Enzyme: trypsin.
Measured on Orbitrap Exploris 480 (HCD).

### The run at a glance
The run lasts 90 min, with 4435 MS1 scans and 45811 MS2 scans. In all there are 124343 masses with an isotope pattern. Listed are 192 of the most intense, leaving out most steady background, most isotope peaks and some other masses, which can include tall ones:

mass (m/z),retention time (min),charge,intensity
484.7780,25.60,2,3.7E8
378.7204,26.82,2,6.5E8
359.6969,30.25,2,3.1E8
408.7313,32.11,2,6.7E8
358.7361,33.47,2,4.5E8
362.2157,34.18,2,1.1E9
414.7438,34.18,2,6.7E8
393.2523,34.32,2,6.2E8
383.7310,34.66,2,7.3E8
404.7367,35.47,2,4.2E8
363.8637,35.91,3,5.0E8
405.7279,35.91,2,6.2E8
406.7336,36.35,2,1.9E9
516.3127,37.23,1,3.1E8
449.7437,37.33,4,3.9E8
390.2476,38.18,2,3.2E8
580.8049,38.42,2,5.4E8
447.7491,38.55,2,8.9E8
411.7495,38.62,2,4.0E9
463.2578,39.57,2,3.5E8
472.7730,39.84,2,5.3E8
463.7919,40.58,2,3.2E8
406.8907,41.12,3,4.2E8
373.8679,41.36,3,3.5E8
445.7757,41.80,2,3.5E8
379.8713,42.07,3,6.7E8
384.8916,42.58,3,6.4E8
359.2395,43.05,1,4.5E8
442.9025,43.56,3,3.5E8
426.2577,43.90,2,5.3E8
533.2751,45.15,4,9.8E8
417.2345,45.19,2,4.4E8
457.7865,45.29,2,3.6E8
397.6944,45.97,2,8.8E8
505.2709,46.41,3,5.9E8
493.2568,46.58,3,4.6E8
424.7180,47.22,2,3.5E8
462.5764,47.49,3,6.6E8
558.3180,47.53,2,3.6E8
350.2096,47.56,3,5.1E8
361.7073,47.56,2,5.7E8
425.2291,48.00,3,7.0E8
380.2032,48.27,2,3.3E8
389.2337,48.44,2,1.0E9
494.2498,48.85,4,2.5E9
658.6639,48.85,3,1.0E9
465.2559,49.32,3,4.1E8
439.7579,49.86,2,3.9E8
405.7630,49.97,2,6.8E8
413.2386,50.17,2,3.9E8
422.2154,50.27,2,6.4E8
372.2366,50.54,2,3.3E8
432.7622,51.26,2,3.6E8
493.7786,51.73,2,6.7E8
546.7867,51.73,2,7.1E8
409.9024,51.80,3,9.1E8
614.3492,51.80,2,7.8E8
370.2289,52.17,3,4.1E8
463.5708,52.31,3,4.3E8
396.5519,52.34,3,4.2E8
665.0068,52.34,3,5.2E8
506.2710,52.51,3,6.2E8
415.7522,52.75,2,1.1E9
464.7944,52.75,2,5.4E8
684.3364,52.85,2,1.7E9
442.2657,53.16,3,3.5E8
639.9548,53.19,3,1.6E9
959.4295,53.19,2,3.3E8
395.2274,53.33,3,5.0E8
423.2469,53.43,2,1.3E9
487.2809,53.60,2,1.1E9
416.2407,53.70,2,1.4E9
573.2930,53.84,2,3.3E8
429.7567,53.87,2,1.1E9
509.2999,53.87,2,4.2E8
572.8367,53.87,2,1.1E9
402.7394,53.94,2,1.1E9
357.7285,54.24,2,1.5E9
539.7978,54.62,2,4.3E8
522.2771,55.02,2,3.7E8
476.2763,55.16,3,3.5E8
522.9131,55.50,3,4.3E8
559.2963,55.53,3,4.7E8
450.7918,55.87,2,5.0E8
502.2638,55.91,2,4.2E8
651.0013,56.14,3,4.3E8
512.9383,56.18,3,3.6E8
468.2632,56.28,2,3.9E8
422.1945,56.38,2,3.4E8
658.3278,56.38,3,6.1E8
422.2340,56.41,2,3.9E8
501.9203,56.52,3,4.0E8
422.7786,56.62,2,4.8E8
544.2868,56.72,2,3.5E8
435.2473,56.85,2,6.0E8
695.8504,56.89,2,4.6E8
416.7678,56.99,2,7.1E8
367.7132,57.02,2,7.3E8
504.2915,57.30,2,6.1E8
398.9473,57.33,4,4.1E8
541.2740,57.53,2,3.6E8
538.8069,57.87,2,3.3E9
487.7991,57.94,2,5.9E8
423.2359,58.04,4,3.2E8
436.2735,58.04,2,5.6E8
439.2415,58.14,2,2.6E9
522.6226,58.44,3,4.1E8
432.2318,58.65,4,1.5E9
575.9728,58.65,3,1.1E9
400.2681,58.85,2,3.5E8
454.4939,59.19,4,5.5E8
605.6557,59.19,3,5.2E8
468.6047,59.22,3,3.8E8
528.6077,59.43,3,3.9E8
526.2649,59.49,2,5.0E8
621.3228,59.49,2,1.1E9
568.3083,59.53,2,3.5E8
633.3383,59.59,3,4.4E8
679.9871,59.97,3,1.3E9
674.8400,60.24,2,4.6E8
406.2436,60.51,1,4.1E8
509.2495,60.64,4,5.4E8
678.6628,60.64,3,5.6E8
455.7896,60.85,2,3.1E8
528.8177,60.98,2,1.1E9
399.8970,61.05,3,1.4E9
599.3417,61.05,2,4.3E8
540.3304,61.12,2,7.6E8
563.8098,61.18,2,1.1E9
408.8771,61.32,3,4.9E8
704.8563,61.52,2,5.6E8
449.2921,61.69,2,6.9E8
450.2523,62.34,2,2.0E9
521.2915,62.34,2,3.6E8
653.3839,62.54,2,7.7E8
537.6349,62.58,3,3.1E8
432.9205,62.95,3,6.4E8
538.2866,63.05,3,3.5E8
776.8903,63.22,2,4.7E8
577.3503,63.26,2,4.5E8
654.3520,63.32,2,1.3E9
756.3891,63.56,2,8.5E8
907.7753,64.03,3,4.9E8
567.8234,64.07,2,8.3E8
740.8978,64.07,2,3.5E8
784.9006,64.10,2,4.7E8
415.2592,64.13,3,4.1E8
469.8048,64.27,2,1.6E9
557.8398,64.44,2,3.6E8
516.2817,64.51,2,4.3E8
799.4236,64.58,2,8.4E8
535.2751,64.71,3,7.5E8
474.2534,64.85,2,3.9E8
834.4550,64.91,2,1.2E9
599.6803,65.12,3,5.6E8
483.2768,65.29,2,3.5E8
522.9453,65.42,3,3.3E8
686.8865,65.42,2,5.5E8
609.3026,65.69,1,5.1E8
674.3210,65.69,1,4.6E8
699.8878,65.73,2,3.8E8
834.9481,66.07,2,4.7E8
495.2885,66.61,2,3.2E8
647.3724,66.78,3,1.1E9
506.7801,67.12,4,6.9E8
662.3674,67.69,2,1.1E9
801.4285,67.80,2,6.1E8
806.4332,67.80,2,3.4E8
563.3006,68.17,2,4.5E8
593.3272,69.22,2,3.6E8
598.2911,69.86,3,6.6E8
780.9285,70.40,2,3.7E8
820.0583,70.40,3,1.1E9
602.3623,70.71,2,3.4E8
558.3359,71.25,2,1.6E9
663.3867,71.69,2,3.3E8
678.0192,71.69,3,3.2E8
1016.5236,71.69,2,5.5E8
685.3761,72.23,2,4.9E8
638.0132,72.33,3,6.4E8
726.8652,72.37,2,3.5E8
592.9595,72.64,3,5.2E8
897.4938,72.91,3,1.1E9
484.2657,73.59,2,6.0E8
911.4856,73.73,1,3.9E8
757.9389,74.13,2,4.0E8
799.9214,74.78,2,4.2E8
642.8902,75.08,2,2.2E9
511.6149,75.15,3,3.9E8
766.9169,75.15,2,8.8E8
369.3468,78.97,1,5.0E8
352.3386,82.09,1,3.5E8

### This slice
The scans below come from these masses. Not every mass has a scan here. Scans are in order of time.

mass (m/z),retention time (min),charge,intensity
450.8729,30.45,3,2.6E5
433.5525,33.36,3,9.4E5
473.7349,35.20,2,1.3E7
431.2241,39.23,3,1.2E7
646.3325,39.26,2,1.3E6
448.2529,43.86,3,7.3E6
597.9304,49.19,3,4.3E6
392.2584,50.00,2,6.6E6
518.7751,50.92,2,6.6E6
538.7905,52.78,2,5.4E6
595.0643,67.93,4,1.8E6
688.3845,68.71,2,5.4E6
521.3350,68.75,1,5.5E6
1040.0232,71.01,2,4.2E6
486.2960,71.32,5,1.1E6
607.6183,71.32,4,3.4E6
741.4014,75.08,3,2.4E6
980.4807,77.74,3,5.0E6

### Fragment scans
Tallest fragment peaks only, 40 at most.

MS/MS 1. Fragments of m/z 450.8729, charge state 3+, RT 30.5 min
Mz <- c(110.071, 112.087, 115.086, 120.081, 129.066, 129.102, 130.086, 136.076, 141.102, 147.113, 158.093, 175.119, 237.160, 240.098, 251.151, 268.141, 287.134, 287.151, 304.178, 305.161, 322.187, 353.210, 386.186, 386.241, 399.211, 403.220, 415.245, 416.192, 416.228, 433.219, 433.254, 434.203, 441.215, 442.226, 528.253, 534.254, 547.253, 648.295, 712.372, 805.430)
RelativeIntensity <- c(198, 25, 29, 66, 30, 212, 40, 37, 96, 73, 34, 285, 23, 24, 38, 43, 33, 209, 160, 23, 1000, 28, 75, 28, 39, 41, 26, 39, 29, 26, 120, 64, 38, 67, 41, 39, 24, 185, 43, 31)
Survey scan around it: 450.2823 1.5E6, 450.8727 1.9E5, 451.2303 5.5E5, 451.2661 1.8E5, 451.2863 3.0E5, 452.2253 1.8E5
Labelled peaks:
110.071  imm(H)
112.087  imm(R-NH3)
158.093  y1-NH3
175.119  y1
240.098  b2-H2O
399.211  y3
528.253  y4
547.253  y9++
712.372  y6
Putative peptide: EQDEHALESHR
Reliability: secure

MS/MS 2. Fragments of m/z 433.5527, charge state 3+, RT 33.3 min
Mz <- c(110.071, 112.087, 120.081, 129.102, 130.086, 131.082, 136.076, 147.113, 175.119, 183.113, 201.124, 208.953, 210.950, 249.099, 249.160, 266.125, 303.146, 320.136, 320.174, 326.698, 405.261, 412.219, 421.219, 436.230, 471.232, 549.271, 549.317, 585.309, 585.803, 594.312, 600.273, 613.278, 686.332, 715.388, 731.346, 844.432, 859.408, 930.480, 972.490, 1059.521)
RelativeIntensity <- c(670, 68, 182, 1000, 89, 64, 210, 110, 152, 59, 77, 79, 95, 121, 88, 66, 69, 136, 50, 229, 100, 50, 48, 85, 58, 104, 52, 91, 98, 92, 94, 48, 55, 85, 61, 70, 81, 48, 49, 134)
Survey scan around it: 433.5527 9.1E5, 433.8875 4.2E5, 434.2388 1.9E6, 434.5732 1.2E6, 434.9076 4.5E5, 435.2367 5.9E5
Labelled peaks:
110.071  imm(H)
112.087  imm(R-NH3)
136.076  imm(Y)
175.119  y1
249.099  b2-NH3
266.125  b2
320.136  b3-NH3
412.219  parent-CH4SO+++
421.219  y3-CH4SO
436.230  b4
549.317  b5
613.278  y4
Putative peptide: HQAVIHQYM[+15.9949]R
Reliability: secure

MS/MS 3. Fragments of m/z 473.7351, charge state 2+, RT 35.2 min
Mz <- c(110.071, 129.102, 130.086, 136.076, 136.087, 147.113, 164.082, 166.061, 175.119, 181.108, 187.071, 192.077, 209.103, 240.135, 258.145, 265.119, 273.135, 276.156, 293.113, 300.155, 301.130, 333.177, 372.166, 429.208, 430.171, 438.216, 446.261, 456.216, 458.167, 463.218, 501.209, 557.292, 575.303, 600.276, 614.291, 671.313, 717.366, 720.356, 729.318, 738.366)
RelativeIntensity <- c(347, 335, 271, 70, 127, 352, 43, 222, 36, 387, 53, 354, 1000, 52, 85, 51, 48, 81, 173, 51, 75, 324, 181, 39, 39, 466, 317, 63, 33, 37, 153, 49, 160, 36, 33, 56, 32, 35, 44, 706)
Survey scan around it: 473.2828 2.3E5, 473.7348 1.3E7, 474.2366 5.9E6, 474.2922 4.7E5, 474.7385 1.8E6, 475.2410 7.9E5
Labelled peaks:
110.071  imm(H)
129.102  y1-H2O
130.086  y1-NH3
136.076  imm(Y)
147.113  y1
181.108  a2
187.071  internal GE
209.103  b2
258.145  y2-H2O
265.119  internal YE-CO
273.135  internal HY-CO
276.156  y2
293.113  internal YE
300.155  internal EIG
301.130  internal HY
333.177  y3
372.166  b3
429.208  y7-H2O++
430.171  internal HYE
438.216  y7++
446.261  y4
463.218  internal YEIG
501.209  b4
557.292  y5-H2O
575.303  y5
614.291  b5
671.313  b6
720.356  y6-H2O
738.366  y6
Putative peptide: AHYEIGEK
Reliability: secure

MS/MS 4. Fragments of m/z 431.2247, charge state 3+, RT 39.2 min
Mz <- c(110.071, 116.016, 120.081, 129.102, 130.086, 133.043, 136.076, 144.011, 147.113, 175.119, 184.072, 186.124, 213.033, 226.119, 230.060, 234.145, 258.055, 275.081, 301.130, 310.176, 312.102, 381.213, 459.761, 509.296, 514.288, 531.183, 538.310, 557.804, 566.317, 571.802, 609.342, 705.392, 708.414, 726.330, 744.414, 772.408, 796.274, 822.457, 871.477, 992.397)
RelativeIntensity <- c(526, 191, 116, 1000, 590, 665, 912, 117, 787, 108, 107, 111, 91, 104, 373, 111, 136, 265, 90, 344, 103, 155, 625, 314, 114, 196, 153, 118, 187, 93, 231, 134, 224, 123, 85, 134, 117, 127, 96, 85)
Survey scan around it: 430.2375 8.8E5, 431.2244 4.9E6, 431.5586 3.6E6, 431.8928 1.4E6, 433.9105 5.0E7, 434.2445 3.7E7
Labelled peaks:
129.102  y1-H2O
130.086  y1-NH3
133.043  a1
136.076  imm(Y)
147.113  y1
226.119  internal PQ
258.055  b2-NH3
275.081  b2
310.176  y2
381.213  y3
459.761  y8++
509.296  y9++
557.804  y10-NH3++
566.317  y10++
705.392  y6
Putative peptide: C[+57.0215]NVGRPQVAYK
Reliability: secure

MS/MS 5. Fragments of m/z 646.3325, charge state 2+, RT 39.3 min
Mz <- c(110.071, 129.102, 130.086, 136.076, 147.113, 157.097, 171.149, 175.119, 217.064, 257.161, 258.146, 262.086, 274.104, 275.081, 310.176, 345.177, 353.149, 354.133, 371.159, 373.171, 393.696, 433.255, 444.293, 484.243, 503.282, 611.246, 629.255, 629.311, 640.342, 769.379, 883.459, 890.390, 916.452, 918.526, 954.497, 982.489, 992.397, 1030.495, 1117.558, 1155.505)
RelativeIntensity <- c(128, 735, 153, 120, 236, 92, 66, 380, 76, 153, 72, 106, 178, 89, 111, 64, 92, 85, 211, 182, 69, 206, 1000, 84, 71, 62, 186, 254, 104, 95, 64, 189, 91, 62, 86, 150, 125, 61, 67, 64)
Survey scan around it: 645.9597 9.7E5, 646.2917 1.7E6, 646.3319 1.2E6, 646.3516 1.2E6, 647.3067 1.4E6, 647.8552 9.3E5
Same neutral mass as scan 4, at another charge and at about the same time. Shared peaks include that scan's b2, y1 and y2.
Labelled peaks:
129.102  y1-H2O
130.086  y1-NH3
136.076  imm(Y)
147.113  y1
275.081  b2
310.176  y2
954.497  a9
982.489  b9
Putative peptide: C[+57.0215]NVGRPQVAYK
Reliability: probable

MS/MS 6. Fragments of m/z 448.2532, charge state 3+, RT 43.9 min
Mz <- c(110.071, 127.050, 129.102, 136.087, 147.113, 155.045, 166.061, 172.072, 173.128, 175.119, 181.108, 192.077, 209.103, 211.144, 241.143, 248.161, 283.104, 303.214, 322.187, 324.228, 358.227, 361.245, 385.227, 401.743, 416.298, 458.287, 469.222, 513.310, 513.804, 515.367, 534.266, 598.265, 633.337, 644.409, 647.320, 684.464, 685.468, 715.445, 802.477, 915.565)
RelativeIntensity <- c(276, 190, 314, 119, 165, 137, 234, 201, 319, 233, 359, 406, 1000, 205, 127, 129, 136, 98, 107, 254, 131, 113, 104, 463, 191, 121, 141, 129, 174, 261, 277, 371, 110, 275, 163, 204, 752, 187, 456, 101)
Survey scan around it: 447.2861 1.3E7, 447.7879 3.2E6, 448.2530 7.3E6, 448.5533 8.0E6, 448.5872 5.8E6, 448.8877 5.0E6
Labelled peaks:
155.045  b2-NH3
172.072  b2
175.119  y1
283.104  b3-NH3
303.214  y2
358.227  y6++
401.743  y7++
416.298  y3
458.287  y8++
513.310  y9-H2O++
513.804  y9-NH3++
515.367  y4
644.409  y5
715.445  y6
802.477  y7
915.565  y8
Putative peptide: GNQQISAEVIKR
Reliability: secure

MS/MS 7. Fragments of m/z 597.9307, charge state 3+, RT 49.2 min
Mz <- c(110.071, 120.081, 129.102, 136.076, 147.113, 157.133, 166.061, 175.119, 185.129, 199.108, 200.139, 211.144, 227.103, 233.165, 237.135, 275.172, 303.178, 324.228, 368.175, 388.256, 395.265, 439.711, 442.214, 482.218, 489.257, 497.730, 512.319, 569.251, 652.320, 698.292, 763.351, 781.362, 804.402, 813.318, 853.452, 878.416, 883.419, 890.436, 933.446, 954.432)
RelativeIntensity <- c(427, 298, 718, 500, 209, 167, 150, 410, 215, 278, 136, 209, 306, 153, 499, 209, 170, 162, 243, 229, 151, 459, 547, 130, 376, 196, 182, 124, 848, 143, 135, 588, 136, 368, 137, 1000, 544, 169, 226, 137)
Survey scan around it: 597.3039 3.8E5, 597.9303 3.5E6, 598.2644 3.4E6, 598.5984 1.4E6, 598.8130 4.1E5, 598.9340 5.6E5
Labelled peaks:
110.071  imm(H)
136.076  imm(Y)
175.119  y1
199.108  internal TP
227.103  internal PE
237.135  b2
303.178  y2
368.175  b3
439.711  y6++
482.218  b4
489.257  y3
569.251  b5
652.320  y4
698.292  b6
763.351  y5-H2O
781.362  y5
813.318  b7
878.416  y6
Putative peptide: VHMNSEDTPEYWQR
Reliability: secure

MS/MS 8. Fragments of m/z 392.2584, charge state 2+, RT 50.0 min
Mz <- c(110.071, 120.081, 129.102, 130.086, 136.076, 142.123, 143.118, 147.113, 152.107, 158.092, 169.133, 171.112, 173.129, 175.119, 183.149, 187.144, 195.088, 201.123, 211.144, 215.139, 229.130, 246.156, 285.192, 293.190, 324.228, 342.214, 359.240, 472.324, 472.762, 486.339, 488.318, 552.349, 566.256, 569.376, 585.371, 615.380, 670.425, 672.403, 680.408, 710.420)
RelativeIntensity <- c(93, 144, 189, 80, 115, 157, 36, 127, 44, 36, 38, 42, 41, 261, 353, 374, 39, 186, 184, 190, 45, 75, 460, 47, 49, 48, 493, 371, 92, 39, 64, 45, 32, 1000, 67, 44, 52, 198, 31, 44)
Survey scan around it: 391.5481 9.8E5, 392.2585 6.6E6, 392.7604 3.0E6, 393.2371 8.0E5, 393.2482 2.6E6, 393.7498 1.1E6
Labelled peaks:
158.092  y1-NH3
175.119  y1
183.149  internal PI-CO
187.144  a2
211.144  internal PI
215.139  b2
229.130  y2-NH3
246.156  y2
285.192  y5++
324.228  internal PII
342.214  y3-NH3
359.240  y3
472.324  y4
552.349  y5-NH3
569.376  y5
670.425  y6
Putative peptide: ITPIIAR
Reliability: secure

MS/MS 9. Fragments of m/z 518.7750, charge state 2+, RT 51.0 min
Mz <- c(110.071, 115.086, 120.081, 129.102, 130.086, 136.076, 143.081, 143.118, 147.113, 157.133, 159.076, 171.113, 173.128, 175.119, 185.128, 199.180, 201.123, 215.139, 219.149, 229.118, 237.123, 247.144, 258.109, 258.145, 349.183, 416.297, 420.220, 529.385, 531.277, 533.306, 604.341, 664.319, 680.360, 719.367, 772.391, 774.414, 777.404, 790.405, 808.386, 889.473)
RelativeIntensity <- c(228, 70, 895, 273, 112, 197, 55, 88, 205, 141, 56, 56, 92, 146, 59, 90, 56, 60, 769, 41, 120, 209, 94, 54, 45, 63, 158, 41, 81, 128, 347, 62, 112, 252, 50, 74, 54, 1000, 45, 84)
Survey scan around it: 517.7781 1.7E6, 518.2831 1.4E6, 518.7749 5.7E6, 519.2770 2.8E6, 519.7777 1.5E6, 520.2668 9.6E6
Labelled peaks:
120.081  imm(F)
143.118  internal VA-CO
157.133  internal AL-CO
159.076  internal AS
171.113  internal VA
175.119  y1
185.128  internal AL
219.149  a2
247.144  b2
258.109  internal ADA
349.183  y3
420.220  y4
533.306  y5
604.341  y6
719.367  y7
772.391  y8-H2O
790.405  y8
889.473  y9
Putative peptide: FVADALASSR
Reliability: secure

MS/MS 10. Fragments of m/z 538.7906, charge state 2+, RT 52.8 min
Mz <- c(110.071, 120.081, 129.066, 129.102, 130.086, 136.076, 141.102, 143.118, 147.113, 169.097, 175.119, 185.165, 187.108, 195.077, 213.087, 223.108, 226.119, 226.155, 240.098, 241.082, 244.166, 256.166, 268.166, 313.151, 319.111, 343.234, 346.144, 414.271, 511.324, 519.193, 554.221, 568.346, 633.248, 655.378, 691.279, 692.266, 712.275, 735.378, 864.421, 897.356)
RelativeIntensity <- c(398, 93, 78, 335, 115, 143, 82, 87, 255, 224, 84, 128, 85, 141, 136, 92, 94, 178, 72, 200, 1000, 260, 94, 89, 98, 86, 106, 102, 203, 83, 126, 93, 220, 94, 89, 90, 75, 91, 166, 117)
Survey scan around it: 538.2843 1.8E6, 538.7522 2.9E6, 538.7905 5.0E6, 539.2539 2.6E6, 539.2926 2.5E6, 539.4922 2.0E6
Labelled peaks:
120.081  imm(F)
175.119  y1
185.165  a2
735.378  y6
864.421  y7
Putative peptide: VLENAEVFR
Reliability: probable

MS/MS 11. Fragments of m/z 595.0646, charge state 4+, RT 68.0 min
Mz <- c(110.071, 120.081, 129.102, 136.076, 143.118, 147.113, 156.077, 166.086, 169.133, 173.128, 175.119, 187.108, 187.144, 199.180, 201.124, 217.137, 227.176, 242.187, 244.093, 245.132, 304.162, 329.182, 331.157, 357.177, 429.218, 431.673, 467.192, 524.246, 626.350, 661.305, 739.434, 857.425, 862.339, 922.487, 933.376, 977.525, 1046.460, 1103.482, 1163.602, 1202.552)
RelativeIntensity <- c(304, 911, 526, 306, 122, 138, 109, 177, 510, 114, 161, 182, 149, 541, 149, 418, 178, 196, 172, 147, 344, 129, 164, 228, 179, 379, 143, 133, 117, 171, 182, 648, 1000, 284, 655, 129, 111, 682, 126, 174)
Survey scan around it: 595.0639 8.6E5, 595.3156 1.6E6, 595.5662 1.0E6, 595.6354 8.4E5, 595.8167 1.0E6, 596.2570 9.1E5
Labelled peaks:
110.071  imm(H)
120.081  imm(F)
136.076  imm(Y)
175.119  y1
217.137  a2
245.132  b2
331.157  y5++
429.218  y7++
524.246  y4
661.305  y5
857.425  y7
Putative peptide: LMLNMIRPQYFIPVHGEYR
Reliability: probable

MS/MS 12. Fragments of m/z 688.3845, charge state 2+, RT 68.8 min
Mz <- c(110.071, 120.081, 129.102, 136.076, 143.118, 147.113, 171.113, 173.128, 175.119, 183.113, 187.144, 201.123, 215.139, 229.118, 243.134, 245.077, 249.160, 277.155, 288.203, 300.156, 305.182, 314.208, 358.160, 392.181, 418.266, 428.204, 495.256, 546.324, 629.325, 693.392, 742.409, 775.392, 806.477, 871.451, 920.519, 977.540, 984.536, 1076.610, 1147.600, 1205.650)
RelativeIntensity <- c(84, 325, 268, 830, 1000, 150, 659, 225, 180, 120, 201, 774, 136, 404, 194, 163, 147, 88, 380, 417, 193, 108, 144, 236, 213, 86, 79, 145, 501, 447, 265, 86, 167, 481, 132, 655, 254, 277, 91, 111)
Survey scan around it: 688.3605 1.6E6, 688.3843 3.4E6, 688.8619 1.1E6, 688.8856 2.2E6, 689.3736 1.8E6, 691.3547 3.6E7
Labelled peaks:
120.081  imm(F)
129.102  y1-H2O
143.118  a2
147.113  y1
171.113  b2
215.139  internal IE-CO
243.134  internal IE
300.156  b3
305.182  y3
418.266  y4
546.324  y5
693.392  y6
806.477  y7
920.519  y8
977.540  y9
1076.610  y10
1205.650  y11
Putative peptide: GIEVGNIFQLGTK
Reliability: secure
Likely interfering peptide: DLYIEIPEDIR [z=2] - y1 175.119, b2 229.118, y2 288.203, b3 392.181, y5 629.325, y6 742.409, y7 871.451, y8 984.536, y9 1147.600

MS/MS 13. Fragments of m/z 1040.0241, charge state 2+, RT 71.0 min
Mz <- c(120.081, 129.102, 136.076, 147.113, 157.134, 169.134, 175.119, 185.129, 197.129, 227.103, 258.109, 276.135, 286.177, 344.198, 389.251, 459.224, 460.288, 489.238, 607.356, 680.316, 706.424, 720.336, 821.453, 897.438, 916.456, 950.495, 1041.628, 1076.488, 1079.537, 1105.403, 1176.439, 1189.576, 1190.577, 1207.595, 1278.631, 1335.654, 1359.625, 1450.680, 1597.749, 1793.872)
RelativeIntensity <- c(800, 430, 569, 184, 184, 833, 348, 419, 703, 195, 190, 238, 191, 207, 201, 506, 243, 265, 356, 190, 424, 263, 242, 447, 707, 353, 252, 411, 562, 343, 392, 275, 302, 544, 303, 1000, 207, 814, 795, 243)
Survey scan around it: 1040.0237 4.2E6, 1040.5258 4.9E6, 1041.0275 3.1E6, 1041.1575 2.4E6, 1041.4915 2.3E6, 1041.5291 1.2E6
Labelled peaks:
120.081  imm(F)
157.134  a2
169.134  internal PV-CO
175.119  y1
185.129  b2
197.129  internal PV
258.109  internal QE
286.177  b3
344.198  internal PVF
389.251  y3
459.224  internal PVFD
460.288  y4
607.356  y5
706.424  y6
821.453  y7
897.438  y16++
950.495  y8
1079.537  y9
1189.576  y10-H2O
1190.577  y10-NH3
1207.595  y10
1278.631  y11
1335.654  y12
1450.680  y13
1597.749  y14
1793.872  y16
Putative peptide: LATPVFDGAQEEDVFATLR
Reliability: secure

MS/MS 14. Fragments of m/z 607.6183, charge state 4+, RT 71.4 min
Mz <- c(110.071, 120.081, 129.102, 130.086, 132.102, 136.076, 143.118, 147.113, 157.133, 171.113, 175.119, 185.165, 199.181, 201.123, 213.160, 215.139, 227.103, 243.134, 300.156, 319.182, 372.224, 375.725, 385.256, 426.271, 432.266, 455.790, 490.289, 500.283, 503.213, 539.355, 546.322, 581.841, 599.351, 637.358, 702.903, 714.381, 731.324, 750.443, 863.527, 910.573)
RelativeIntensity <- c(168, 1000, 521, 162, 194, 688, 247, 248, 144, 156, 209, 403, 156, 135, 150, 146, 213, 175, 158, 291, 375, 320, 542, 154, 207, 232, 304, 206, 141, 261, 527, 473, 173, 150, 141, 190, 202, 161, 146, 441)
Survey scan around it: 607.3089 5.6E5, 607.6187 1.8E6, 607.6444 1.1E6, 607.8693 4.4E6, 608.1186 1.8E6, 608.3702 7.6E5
Labelled peaks:
110.071  imm(H)
120.081  b2-NH3++
129.102  y1-H2O
130.086  y1-NH3
147.113  y1
201.123  internal SL
215.139  internal LE-CO
243.134  internal LE
300.156  internal IDA
319.182  b5++
372.224  y3
375.725  b6++
426.271  internal PSLK
432.266  b7++
455.790  y8++
490.289  b4
539.355  internal PSLKI
546.322  b9++
581.841  b10++
637.358  b5
702.903  b12++
750.443  b6
863.527  b7
910.573  y8
Putative peptide: VRPHFLLIDALELPSLKIPQK
Reliability: secure
Likely interfering peptide: VIPEFELDYDVDPIR [z=3] - y1 175.119, b2 213.160, y3 385.256, y4 500.283, y5 599.351, y6 714.381

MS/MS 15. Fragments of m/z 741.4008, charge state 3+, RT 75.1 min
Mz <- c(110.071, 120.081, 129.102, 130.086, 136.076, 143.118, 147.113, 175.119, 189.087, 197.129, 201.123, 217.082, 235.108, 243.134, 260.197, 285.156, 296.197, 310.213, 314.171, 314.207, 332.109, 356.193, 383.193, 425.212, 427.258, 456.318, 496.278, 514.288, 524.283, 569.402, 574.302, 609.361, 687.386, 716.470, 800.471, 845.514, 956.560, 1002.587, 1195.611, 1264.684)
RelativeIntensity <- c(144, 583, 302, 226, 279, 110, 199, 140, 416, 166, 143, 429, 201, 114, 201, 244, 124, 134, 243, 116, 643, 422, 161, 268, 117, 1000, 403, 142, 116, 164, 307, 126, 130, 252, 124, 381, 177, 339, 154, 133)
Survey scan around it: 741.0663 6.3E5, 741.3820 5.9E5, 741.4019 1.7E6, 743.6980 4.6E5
Labelled peaks:
129.102  y1-H2O
130.086  y1-NH3
147.113  y1
201.123  y2-NH3
574.302  y6
687.386  y7
800.471  y8
956.560  y10
Putative peptide: EGLPTTDPQAALAGVLLPMAGAK isolated at M+1
Reliability: uncertain

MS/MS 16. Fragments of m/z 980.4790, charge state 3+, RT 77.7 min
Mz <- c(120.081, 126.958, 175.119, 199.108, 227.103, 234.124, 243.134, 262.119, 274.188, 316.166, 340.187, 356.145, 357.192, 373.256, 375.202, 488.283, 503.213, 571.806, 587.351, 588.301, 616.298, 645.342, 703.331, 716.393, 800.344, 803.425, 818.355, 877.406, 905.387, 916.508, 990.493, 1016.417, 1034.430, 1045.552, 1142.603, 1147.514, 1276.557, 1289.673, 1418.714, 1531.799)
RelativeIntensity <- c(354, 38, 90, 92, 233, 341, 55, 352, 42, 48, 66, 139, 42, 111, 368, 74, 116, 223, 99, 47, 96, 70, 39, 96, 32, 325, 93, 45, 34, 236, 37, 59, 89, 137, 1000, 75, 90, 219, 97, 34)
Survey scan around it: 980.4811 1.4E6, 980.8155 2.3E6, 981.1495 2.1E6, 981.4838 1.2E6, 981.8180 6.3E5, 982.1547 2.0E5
Labelled peaks:
120.081  imm(F)
175.119  y1
199.108  internal PE-CO
227.103  internal PE
234.124  a2
243.134  internal EL
262.119  b2
274.188  y2
340.187  internal IPE
356.145  internal PEE
357.192  b3-H2O
373.256  y3
375.202  b3
488.283  y4
503.213  internal PEEF
571.806  y10++
587.351  y5
616.298  internal PEEFL
645.342  y11++
703.331  internal PEEFLS
716.393  y6
803.425  y7
877.406  b7
916.508  y8
990.493  b8
1045.552  y9
1142.603  y10
1289.673  y11
1418.714  y12
1531.799  y13
Putative peptide: NFIPEEFLSDSELEFPELSEVDVVR
Reliability: secure

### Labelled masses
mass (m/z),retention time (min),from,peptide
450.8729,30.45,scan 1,EQDEHALESHR
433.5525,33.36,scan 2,HQAVIHQYM[+15.9949]R
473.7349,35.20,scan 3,AHYEIGEK
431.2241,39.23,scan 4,C[+57.0215]NVGRPQVAYK
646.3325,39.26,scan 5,C[+57.0215]NVGRPQVAYK
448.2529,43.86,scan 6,GNQQISAEVIKR
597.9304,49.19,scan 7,VHMNSEDTPEYWQR
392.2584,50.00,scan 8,ITPIIAR
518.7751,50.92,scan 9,FVADALASSR
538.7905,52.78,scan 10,VLENAEVFR
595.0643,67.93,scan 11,LMLNMIRPQYFIPVHGEYR
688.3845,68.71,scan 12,GIEVGNIFQLGTK
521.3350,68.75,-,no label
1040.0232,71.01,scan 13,LATPVFDGAQEEDVFATLR
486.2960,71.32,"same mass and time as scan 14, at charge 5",VRPHFLLIDALELPSLKIPQK
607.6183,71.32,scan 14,VRPHFLLIDALELPSLKIPQK
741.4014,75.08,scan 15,EGLPTTDPQAALAGVLLPMAGAK isolated at M+1 (uncertain)
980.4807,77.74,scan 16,NFIPEEFLSDSELEFPELSEVDVVR